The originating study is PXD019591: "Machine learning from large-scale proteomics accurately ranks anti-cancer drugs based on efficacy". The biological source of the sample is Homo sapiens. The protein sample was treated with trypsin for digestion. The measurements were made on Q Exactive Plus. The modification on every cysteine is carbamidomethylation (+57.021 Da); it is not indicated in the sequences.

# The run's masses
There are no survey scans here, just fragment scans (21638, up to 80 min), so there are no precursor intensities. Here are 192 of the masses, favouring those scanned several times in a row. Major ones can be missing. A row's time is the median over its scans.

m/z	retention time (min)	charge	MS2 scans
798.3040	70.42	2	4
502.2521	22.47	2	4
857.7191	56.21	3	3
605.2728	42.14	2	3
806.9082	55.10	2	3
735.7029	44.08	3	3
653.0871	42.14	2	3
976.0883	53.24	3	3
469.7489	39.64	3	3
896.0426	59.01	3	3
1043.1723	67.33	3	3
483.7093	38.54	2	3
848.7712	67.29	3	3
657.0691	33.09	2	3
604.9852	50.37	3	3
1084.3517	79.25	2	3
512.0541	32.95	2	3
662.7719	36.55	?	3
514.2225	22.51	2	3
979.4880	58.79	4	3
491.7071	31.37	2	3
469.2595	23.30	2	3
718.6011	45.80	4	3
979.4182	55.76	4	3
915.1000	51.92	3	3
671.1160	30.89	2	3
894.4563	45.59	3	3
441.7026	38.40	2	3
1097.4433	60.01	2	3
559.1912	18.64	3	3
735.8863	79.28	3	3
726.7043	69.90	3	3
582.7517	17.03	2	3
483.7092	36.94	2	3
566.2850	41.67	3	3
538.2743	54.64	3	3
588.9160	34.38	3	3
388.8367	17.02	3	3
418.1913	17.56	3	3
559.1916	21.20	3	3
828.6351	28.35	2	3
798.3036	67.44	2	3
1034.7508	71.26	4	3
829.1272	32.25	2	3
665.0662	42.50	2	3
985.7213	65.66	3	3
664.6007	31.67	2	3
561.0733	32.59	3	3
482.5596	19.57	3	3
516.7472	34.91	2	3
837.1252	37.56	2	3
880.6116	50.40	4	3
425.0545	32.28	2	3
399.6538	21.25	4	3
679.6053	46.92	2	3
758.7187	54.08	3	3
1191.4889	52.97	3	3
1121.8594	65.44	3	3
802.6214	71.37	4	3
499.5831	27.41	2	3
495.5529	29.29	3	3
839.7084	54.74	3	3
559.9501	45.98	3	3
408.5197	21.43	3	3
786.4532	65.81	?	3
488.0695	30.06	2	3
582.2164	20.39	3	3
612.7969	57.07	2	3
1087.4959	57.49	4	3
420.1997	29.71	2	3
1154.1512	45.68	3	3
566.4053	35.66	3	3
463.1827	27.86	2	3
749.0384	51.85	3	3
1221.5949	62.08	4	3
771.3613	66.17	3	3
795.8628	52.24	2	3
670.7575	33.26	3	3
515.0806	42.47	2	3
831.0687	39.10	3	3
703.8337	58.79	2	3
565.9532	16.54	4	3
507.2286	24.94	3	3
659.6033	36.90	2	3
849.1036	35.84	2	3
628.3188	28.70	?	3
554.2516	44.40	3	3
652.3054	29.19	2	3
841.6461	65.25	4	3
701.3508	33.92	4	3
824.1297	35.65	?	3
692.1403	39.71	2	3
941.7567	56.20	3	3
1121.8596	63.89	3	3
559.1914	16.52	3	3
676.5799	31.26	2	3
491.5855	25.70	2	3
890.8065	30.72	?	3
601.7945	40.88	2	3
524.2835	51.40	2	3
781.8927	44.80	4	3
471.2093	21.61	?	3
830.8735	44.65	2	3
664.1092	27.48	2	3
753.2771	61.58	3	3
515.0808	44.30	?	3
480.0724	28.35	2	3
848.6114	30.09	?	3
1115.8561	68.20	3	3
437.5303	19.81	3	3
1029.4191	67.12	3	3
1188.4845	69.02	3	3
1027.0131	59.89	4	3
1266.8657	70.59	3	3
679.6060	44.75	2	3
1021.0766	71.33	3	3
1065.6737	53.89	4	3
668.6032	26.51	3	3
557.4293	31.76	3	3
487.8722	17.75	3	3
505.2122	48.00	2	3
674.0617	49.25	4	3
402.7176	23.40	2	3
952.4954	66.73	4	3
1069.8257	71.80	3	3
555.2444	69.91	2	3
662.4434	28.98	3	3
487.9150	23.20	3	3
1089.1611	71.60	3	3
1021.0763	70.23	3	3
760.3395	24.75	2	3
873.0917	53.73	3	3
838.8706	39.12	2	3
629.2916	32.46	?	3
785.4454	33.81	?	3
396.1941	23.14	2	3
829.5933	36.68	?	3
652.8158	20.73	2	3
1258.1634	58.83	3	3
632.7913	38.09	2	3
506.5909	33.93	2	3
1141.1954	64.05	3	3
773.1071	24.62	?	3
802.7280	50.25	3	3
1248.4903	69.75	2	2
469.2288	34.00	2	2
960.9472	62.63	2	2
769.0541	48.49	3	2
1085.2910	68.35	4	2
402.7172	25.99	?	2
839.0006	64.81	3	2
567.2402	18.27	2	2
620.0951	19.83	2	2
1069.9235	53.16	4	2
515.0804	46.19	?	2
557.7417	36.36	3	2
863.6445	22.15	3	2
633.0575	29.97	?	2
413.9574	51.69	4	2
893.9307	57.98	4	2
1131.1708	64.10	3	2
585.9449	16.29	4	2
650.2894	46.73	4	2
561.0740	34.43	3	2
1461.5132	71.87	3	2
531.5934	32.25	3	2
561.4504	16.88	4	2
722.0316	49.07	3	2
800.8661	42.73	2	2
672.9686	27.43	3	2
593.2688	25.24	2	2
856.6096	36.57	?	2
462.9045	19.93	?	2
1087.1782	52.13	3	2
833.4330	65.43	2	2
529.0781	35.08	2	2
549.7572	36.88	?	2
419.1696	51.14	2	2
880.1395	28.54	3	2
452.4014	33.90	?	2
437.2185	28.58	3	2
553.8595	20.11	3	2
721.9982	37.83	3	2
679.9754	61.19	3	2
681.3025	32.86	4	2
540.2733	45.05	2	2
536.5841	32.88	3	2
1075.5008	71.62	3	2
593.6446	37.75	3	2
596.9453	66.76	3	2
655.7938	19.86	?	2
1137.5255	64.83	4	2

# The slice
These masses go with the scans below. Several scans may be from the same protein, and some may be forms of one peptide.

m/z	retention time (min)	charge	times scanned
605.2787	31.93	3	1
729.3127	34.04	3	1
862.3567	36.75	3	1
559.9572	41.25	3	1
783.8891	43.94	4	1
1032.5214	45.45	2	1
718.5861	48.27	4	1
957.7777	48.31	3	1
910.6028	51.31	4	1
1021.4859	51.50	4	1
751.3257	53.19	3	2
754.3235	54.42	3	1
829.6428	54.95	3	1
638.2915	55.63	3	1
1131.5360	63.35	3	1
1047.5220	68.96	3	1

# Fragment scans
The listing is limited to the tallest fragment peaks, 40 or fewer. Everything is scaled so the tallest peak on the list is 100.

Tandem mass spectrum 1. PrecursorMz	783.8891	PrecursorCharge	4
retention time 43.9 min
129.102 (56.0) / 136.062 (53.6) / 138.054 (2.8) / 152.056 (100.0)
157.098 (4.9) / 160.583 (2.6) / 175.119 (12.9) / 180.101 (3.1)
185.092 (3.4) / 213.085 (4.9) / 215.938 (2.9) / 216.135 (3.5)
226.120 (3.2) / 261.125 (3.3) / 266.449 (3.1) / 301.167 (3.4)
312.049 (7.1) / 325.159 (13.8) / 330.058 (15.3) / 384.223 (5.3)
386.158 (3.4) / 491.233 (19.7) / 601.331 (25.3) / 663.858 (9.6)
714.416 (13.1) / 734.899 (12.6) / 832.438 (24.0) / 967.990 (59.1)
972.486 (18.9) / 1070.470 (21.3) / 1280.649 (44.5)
Peak identities: 157.098 internal SP-CO, 175.119 y1+, 185.092 internal SP, 213.085 internal PD, 216.135 internal SK, 226.120 internal GPA, 301.167 y5++, 325.159 b3+, 384.223 internal PASK, 491.233 b5-H3PO4+, 601.331 y5+, 714.416 y6+, 832.438 y16++, 967.990 y19++, 972.486 b10-H3PO4+, 1070.470 b10+, 1280.649 y12+
Proposed peptide: (pyro)-QGRPS(ph)PTSPVKPSSPASKPDGPAELPLTDR
Estimated probability: 75%
Next best: (pyro)-QGRPSPTS(ph)PVKPSSPASKPDGPAELPLTDR (15%)
The peaks do not settle the modification site.
From: Rap guanine nucleotide exchange factor 1 (RAPGEF1, Q13905)

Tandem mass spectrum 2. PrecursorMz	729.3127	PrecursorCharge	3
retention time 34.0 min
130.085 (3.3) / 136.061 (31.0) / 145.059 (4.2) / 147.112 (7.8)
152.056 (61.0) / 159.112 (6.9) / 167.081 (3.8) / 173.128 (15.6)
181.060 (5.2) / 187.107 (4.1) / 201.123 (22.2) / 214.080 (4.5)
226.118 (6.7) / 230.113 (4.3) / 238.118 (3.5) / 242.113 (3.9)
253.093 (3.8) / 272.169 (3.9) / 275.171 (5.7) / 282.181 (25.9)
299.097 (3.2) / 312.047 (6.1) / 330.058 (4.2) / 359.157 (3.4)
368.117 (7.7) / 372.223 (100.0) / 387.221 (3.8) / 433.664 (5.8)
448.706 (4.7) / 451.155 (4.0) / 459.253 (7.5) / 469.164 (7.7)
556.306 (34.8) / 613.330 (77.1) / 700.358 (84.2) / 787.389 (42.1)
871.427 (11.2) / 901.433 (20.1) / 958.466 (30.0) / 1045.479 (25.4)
Peak identities: 130.085 y1-NH3+, 145.059 internal SG, 147.112 y1+, 159.112 internal SV-CO, 173.128 a2+, 187.107 internal SV, 201.123 b2+, 226.118 internal PGA, 230.113 internal TQ, 242.113 internal SGP, 275.171 y3+, 282.181 b3-H2O+, 359.157 internal TQE, 372.223 y4+, 387.221 b4+, 459.253 y5+, 556.306 y6+, 613.330 y7+, 700.358 y8+, 787.389 y9+, 901.433 y10+, 958.466 y11+, 1045.479 y12+
Proposed peptide: LSVSS(ph)NDTQESGNSSGPSPGAK
Estimated probability: 45%
Next best: LSVSSNDT(ph)QESGNSSGPSPGAK (45%)
The peaks do not settle the modification site.
From: Brefeldin A-inhibited guanine nucleotide-exchange protein 1 (ARFGEF1, Q9Y6D6)

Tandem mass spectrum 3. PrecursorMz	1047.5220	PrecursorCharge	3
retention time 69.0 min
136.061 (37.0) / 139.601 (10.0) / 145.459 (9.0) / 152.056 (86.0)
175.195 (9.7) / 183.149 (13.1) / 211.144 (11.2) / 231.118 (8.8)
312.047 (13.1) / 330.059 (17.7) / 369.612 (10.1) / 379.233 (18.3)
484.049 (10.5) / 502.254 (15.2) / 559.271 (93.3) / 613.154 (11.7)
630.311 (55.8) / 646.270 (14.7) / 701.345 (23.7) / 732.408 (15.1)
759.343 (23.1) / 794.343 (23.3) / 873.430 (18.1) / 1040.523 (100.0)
Peak identities: 183.149 a2+, 211.144 b2+, 379.233 internal PALP, 502.254 y4+, 559.271 y5+, 630.311 y6+, 701.345 y7+, 759.343 b7+, 873.430 y9+, 1040.523 b10+
Proposed peptide: LPS(ph)PLGNPALPLVSAVSNSSQGTTAAAGPEEK
Estimated probability: 85%
From: Histone-lysine N-methyltransferase PRDM16 (PRDM16, Q9HAZ2)

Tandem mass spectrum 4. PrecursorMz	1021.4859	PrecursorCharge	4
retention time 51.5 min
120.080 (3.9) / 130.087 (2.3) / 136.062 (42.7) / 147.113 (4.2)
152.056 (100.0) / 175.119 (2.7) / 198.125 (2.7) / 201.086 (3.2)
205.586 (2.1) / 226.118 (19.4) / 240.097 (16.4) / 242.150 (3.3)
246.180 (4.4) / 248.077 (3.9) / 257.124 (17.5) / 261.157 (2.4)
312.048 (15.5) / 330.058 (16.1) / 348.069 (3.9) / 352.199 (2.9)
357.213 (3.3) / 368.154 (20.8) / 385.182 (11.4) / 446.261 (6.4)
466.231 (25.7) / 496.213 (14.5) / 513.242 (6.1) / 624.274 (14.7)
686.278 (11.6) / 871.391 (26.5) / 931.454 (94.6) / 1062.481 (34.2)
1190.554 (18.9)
Peak identities: 120.080 imm. F, 130.087 y1-NH3+, 147.113 y1+, 198.125 internal PQ-CO, 201.086 internal EA, 226.118 internal PQ, 240.097 b4-NH3++, 242.150 internal QL, 246.180 y2+, 257.124 internal QQ, 357.213 y3-H2O+, 385.182 internal QQQ, 446.261 y4+, 466.231 y8++, 496.213 b4+, 513.242 internal QQQQ, 686.278 internal PQMEAE, 871.391 b7+, 931.454 y8+, 1062.481 y9+, 1190.554 y10+
Proposed peptide: TQHEEFVTSLAQQQQQQQQQQQQLQMPQMEAEVK
Estimated probability: 60%
From: Calcium homeostasis endoplasmic reticulum protein (CHERP, Q8IWX8), if the peptide is right

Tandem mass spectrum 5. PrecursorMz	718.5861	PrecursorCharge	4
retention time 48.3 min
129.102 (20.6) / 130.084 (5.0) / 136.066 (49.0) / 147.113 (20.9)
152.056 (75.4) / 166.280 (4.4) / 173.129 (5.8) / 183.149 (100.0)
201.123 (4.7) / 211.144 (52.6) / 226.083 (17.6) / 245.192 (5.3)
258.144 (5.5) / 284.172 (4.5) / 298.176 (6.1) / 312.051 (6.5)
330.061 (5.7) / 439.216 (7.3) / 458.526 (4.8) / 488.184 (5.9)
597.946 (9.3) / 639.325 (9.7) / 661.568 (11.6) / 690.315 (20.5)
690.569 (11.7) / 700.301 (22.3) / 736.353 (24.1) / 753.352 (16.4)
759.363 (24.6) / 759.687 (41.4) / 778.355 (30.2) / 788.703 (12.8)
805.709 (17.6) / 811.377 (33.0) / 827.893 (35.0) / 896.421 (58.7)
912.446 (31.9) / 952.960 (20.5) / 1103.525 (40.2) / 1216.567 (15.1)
Peak identities: 129.102 y1-H2O+, 130.084 y1-NH3+, 147.113 y1+, 173.129 internal IS-CO, 183.149 a2+, 201.123 internal IS, 211.144 b2+, 258.144 y2-H2O+, 298.176 internal PIS, 439.216 y3+, 597.946 y14+++, 690.315 y23++++, 690.569 y23++++ isotope, 700.301 y5+, 736.353 y18+++, 778.355 y12++, 827.893 y13++, 896.421 y14++, 912.446 y7+, 952.960 y15++
Proposed peptide: LPISS(ph)STSNLHVDREQDVITCYEK
Estimated probability: 20%
Next best: LPIS(ph)SSTSNLHVDREQDVITCYEK (20%); LPISSS(ph)TSNLHVDREQDVITCYEK (20%); LPISSSTS(ph)NLHVDREQDVITCYEK (10%)
The peaks do not settle the modification site.
From: Tetratricopeptide repeat protein 7B (TTC7B, Q86TV6), if the peptide is right

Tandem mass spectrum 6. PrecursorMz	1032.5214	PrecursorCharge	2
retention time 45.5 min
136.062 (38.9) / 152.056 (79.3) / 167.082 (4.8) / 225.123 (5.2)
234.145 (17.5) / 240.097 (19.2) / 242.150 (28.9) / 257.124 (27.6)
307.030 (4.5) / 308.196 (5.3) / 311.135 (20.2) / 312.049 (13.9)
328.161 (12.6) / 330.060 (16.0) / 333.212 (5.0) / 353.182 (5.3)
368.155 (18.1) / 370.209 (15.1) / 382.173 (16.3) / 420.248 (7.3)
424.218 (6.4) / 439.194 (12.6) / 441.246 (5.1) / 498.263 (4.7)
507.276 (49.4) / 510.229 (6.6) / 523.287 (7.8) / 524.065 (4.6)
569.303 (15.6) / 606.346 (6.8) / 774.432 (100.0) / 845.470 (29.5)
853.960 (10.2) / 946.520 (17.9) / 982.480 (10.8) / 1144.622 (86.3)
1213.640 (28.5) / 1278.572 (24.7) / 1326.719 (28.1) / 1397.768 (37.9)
Peak identities: 225.123 b2-NH3+, 234.145 y2+, 242.150 b2+, 257.124 internal QQ, 328.161 internal QQA, 333.212 y3+, 353.182 b3-NH3+, 370.209 b3+, 420.248 y4+, 498.263 b4+, 507.276 y5+, 569.303 b5+, 606.346 y6+, 774.432 y8+, 845.470 y9+, 946.520 y10+, 1144.622 y12+, 1213.640 y13-H3PO4+, 1326.719 y14-H3PO4+, 1397.768 y15-H3PO4+
Proposed peptide: LQQQAALS(ph)PTTAPAVSSVSK
Estimated probability: 99%
From: Transcriptional repressor p66-beta (GATAD2B, Q8WXI9)

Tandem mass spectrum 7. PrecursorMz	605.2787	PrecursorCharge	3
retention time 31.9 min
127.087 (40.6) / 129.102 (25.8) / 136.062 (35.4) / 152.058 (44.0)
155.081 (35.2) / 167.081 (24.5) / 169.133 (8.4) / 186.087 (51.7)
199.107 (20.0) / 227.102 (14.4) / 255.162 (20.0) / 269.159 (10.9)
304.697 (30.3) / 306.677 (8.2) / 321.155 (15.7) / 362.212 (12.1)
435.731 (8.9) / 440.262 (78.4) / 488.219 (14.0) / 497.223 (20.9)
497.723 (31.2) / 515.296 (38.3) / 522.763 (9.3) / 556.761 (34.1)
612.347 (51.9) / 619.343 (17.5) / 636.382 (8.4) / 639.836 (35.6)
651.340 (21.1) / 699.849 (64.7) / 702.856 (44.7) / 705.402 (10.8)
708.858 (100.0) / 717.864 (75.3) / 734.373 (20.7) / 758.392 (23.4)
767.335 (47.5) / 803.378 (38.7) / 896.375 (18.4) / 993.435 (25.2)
Peak identities: 129.102 y1-H2O+, 269.159 b5-H3PO4++, 362.212 b7-H3PO4++, 440.262 b4-H3PO4+, 488.219 y9-H2O++, 497.223 y9++, 636.382 b6-H3PO4+, 734.373 b6+, 767.335 y7+, 803.378 b7-H2O+, 896.375 y8+, 993.435 y9+
Proposed peptide: SRLT(ph)PVSPESSSTEEK
Estimated probability: 60%
Next best: S(ph)RLTPVSPESSSTEEK (30%)
The peaks do not settle the modification site.
From: Sequestosome-1 (SQSTM1, Q13501)

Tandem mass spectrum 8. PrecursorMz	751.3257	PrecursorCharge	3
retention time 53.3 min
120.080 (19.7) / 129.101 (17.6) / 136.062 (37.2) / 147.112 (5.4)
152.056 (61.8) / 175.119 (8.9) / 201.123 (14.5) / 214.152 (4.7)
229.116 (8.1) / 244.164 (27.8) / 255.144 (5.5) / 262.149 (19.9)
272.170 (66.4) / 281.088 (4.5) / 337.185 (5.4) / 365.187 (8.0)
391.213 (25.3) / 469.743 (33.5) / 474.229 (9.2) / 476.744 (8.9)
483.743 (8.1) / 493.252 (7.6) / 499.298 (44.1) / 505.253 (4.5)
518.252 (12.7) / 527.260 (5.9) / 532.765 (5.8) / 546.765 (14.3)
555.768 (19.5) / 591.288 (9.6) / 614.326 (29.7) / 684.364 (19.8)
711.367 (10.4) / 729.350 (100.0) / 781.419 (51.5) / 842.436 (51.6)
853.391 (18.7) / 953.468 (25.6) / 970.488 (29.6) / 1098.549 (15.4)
Peak identities: 175.119 y1+, 262.149 y2+, 391.213 y7++, 474.229 y4+, 684.364 y6+, 781.419 y7+
Proposed peptide: S(ph)PTPPSSAGLGSNS(ph)APPIPDSR
Estimated probability: 25%
Next best: S(ph)PTPPSSAGLGS(ph)NSAPPIPDSR (15%); S(ph)PT(ph)PPSSAGLGSNSAPPIPDSR (10%); SPT(ph)PPSSAGLGSNS(ph)APPIPDSR (5%)
The peaks do not settle the modification site.
From: Calcium homeostasis endoplasmic reticulum protein (CHERP, Q8IWX8), if the peptide is right

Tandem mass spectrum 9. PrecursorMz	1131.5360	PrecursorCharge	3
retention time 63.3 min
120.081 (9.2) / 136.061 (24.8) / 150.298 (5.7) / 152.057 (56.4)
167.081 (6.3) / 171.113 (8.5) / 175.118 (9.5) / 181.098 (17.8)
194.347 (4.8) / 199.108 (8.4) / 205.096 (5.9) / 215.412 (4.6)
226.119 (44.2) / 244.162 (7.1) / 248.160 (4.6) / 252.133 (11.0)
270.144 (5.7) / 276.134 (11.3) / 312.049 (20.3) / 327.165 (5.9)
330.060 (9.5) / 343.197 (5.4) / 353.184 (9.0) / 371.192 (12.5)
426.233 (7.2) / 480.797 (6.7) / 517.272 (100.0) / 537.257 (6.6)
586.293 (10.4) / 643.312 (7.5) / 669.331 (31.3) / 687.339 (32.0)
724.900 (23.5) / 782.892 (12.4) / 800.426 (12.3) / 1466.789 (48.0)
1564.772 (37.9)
Peak identities: 120.081 imm. F, 171.113 internal TP-CO, 175.118 y1+, 181.098 internal TP-H2O, 199.108 internal TP, 205.096 b2+, 226.119 internal PQ, 252.133 internal PTA-H2O, 270.144 internal PTA, 276.134 b3+, 327.165 internal TPQ, 371.192 internal PTAT, 426.233 internal PTLN, 517.272 y5+, 586.293 y6-H3PO4+, 687.339 y7-H3PO4+, 782.892 y14++, 800.426 y8-H3PO4+, 1466.789 y14-H3PO4+, 1564.772 y14+
Proposed peptide: FGAMGGGGPSAAGGGTPQPTATPTLNQLLTS(ph)PSSAR
Estimated probability: 60%
From: AT-rich interactive domain-containing protein 1A (ARID1A, O14497), if the peptide is right

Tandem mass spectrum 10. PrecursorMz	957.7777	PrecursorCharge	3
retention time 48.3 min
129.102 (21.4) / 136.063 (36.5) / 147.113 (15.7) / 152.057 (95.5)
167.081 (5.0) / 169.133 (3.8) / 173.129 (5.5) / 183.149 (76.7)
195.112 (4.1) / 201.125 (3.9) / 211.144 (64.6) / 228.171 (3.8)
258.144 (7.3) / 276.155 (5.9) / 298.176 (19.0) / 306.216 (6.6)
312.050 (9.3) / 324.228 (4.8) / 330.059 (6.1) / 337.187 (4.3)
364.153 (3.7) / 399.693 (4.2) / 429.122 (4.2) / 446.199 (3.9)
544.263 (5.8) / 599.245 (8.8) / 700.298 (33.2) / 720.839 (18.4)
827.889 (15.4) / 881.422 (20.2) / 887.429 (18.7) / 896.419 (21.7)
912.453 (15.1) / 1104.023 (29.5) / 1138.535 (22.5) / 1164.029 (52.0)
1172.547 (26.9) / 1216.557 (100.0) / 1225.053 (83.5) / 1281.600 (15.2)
Peak identities: 129.102 y1-H2O+, 147.113 y1+, 173.129 internal IS-CO, 183.149 a2+, 201.125 internal IS, 211.144 b2+, 258.144 y2-H2O+, 276.155 y2+, 298.176 internal PIS, 306.216 b3-H2O+, 324.228 b3+, 599.245 y4+, 700.298 y5+, 720.839 y11++, 827.889 y13++, 896.419 y14++, 912.453 y7+, 1104.023 y18++, 1138.535 y19-H3PO4++
Proposed peptide: LPISSS(ph)TSNLHVDREQDVITCYEK
Estimated probability: 75%
Next best: LPIS(ph)SSTSNLHVDREQDVITCYEK (10%); LPISS(ph)STSNLHVDREQDVITCYEK (5%)
The peaks do not settle the modification site.
From: Tetratricopeptide repeat protein 7B (TTC7B, Q86TV6)

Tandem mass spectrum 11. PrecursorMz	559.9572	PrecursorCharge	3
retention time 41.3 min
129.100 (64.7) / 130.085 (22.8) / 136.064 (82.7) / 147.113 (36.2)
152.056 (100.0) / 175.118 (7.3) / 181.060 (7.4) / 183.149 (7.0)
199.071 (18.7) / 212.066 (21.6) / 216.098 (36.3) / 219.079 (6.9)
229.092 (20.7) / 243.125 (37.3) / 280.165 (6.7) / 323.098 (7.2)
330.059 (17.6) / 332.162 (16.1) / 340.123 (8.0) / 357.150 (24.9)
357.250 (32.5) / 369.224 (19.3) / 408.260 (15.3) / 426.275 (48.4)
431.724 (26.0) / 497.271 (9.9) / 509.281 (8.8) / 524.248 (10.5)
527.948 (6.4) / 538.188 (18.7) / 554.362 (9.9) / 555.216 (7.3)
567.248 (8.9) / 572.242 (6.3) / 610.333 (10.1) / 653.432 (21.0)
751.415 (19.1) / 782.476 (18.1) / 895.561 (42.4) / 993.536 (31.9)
Peak identities: 130.085 y1-NH3+, 147.113 y1+, 199.071 b2-NH3+, 216.098 b2+, 229.092 internal NN, 357.150 internal NNQ, 357.250 y3+, 426.275 y4-H3PO4+, 431.724 y7-H2O++, 497.271 y8++, 524.248 y4+, 554.362 y5-H3PO4+, 555.216 b5-NH3+, 572.242 b5+, 653.432 y6-H3PO4+, 751.415 y6+, 782.476 y7-H3PO4+, 895.561 y8-H3PO4+, 993.536 y8+
Proposed peptide: TNNNQILEVKS(ph)PIK
Estimated probability: 99%
From: Protein AF-9 (MLLT3, P42568)

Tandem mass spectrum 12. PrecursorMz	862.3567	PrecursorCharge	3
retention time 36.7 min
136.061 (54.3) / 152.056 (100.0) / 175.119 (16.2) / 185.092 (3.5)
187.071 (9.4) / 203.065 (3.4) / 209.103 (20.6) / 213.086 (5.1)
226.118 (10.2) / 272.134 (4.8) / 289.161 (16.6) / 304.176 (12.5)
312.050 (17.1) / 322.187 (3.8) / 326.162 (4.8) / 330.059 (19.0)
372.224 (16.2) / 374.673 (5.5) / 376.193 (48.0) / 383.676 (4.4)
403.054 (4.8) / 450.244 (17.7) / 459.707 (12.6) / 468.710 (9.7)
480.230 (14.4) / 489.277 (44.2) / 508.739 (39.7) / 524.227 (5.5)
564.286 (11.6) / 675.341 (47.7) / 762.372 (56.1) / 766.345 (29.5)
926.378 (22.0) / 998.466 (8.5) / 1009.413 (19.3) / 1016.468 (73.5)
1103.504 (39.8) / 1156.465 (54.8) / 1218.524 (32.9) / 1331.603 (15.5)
Peak identities: 175.119 y1+, 187.071 internal GE, 203.065 internal SD, 209.103 b2+, 272.134 y2-NH3+, 289.161 y2+, 304.176 b3-H2O+, 322.187 b3+, 326.162 b6++, 374.673 b7-H2O++, 376.193 y3+, 383.676 b7++, 450.244 b4+, 480.230 y9-H3PO4++, 489.277 y4+, 508.739 y10-H3PO4++, 564.286 b5+, 675.341 y6+, 762.372 y7+, 766.345 b7+, 926.378 b8+, 1009.413 b9-H2O+, 1016.468 y10-H3PO4+, 1103.504 y11-H3PO4+, 1156.465 b10+, 1218.524 y12-H3PO4+, 1331.603 y13-H3PO4+
Proposed peptide: HALQNSDCTELDSGS(ph)QSGELSNR
Estimated probability: 98%
From: Isoform 2 of Caspase recruitment domain-containing protein 19 (CARD19, Q96LW7-2)

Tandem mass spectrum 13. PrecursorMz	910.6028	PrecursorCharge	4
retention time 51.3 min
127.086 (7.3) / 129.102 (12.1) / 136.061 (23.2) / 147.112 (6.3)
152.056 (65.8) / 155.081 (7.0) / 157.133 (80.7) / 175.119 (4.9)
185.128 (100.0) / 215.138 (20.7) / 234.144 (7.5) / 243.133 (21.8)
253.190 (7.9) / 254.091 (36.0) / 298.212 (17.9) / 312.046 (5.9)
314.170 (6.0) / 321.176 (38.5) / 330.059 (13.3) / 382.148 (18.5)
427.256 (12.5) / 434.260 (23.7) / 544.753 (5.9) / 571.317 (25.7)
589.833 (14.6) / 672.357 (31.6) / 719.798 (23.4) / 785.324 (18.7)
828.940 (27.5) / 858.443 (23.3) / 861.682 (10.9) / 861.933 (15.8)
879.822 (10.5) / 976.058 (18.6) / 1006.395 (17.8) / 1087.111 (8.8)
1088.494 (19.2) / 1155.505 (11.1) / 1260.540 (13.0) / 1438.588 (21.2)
Peak identities: 129.102 y1-H2O+, 147.112 y1+, 157.133 a2+, 185.128 b2+, 215.138 internal LE-CO, 234.144 y2+, 243.133 internal LE, 298.212 b3+, 314.170 internal ALE, 321.176 y3+, 427.256 b4+, 434.260 y4+, 544.753 y9++, 571.317 y5+, 858.443 y7+, 879.822 y15++, 1088.494 y9+, 1260.540 y11+
Proposed peptide: IALESEGRPEEQMES(ph)DNCS(ph)GGDDDWTHLSSK
Estimated probability: 45%
Next best: IALES(ph)EGRPEEQMESDNCS(ph)GGDDDWTHLSSK (35%); IALES(ph)EGRPEEQMES(ph)DNCSGGDDDWTHLSSK (10%)
The peaks do not settle the modification site.
From: Sequestosome-1 (SQSTM1, Q13501)

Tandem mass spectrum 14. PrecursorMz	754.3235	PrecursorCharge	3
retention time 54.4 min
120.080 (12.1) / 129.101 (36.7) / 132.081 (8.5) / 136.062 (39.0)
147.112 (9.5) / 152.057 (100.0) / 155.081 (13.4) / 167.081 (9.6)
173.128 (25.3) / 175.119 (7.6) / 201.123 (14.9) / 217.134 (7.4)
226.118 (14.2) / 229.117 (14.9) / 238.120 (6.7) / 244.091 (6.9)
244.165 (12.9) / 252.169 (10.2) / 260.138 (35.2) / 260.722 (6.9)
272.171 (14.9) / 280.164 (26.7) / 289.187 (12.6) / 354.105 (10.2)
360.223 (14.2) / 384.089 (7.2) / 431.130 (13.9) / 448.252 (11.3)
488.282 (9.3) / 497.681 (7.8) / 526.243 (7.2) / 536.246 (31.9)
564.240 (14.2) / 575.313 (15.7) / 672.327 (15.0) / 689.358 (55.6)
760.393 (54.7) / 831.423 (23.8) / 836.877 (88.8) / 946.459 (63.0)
Peak identities: 129.101 y1-H2O+, 147.112 y1+, 201.123 y2-NH3+, 289.187 y3+, 354.105 b3+, 360.223 y4+, 488.282 y5+, 536.246 a5+, 564.240 b5+, 575.313 y6+, 672.327 y7-NH3+, 689.358 y7+, 760.393 y8+, 831.423 y9+, 946.459 y10+
Proposed peptide: VSS(ph)PLPS(ph)PSAMTDAANSQAAAK
Estimated probability: 50%
Next best: VSS(ph)PLPSPS(ph)AMTDAANSQAAAK (15%); VS(ph)SPLPS(ph)PSAMTDAANSQAAAK (15%); VSS(ph)PLPSPSAMT(ph)DAANSQAAAK (5%)
The peaks do not settle the modification site.
From: Transcriptional repressor p66-beta (GATAD2B, Q8WXI9)

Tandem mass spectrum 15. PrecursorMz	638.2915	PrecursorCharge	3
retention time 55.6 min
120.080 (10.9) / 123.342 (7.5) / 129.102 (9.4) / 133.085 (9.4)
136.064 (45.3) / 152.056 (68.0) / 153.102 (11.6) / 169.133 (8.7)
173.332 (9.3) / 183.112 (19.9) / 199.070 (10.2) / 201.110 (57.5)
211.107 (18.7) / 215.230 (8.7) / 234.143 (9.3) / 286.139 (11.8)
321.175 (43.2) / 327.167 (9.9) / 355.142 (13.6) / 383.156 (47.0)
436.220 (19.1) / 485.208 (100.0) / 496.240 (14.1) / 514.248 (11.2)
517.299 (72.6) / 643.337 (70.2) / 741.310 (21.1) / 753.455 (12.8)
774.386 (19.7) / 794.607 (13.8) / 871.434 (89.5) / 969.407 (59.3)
Peak identities: 129.102 y1-H2O+, 211.107 b2-H2O+, 234.143 y2+, 286.139 internal DGL, 321.175 y3+, 383.156 b4-H2O+, 436.220 y9-H3PO4++, 485.208 y9++, 496.240 b5-H2O+, 514.248 b5+, 517.299 y5+, 643.337 y7-H3PO4+, 741.310 y7+, 774.386 y8-H3PO4+, 871.434 y9-H3PO4+, 969.407 y9+
Proposed peptide: EVDGLLTSEPMGS(ph)PVSSK
Estimated probability: 90%
From: Ataxin-2-like protein (ATXN2L, Q8WWM7)

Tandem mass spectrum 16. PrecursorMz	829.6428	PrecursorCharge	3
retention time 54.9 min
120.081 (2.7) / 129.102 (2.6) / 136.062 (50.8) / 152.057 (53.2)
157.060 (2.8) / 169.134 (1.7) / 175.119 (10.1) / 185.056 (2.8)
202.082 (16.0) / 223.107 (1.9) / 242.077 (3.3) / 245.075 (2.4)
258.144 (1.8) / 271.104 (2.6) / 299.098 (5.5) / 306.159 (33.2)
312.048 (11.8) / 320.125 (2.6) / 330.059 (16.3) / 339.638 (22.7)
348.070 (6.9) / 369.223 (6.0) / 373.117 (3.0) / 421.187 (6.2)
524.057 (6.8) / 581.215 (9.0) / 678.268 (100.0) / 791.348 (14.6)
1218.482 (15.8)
Peak identities: 175.119 y1+, 185.056 b2-NH3+, 202.082 b2+, 245.075 internal DE, 258.144 internal LGS, 271.104 b3-H2O+, 306.159 y2+, 339.638 y5++, 373.117 internal PCD, 421.187 y3+, 581.215 y4+, 678.268 y5+, 791.348 y6+, 1218.482 y11-H3PO4+
Proposed peptide: SNSSYLGSDEMGS(ph)GDELPCDMR
Estimated probability: 70%
Next best: SNS(ph)SYLGSDEMGSGDELPCDMR (5%); SNSS(ph)YLGSDEMGSGDELPCDMR (5%)
The peaks do not settle the modification site.
From: Phosphatidylinositol 3,4,5-trisphosphate-dependent Rac exchanger 1 protein (PREX1, Q8TCU6)

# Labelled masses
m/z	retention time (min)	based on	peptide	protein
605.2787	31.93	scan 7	SRLT(ph)PVSPESSSTEEK (site uncertain)	SQSTM1
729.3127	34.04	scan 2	LSVSS(ph)NDTQESGNSSGPSPGAK (site uncertain)	ARFGEF1
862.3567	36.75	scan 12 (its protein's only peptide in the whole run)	HALQNSDCTELDSGS(ph)QSGELSNR	CARD19 (rests on one peptide)
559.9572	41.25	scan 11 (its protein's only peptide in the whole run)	TNNNQILEVKS(ph)PIK	MLLT3 (rests on one peptide)
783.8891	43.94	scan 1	(pyro)-QGRPS(ph)PTSPVKPSSPASKPDGPAELPLTDR (site uncertain)	RAPGEF1
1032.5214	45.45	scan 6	LQQQAALS(ph)PTTAPAVSSVSK	GATAD2B
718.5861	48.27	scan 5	LPISS(ph)STSNLHVDREQDVITCYEK (only a guess)	TTC7B, if the peptide is right
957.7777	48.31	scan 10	LPISSS(ph)TSNLHVDREQDVITCYEK (site uncertain)	TTC7B
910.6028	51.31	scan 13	IALESEGRPEEQMES(ph)DNCS(ph)GGDDDWTHLSSK (site uncertain)	SQSTM1
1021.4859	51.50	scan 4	TQHEEFVTSLAQQQQQQQQQQQQLQMPQMEAEVK (uncertain)	CHERP, if the peptide is right
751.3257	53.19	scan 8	S(ph)PTPPSSAGLGSNS(ph)APPIPDSR (only a guess)	CHERP, if the peptide is right
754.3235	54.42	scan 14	VSS(ph)PLPS(ph)PSAMTDAANSQAAAK (site uncertain)	GATAD2B
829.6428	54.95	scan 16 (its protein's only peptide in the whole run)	SNSSYLGSDEMGS(ph)GDELPCDMR (site uncertain)	PREX1 (rests on one peptide)
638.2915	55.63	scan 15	EVDGLLTSEPMGS(ph)PVSSK	ATXN2L
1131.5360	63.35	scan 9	FGAMGGGGPSAAGGGTPQPTATPTLNQLLTS(ph)PSSAR (uncertain)	ARID1A, if the peptide is right
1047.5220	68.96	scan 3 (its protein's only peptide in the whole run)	LPS(ph)PLGNPALPLVSAVSNSSQGTTAAAGPEEK	PRDM16 (rests on one peptide)

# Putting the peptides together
- Scans 6 and 14: 2 peptides of Transcriptional repressor p66-beta (GATAD2B, Q8WXI9). These scans cover residues 332-353 and 479-498 of its 593 residues.
- Scans 7 and 13: 2 peptides of Sequestosome-1 (SQSTM1, Q13501). These scans cover residues 266-281 and 314-344 of its 440 residues.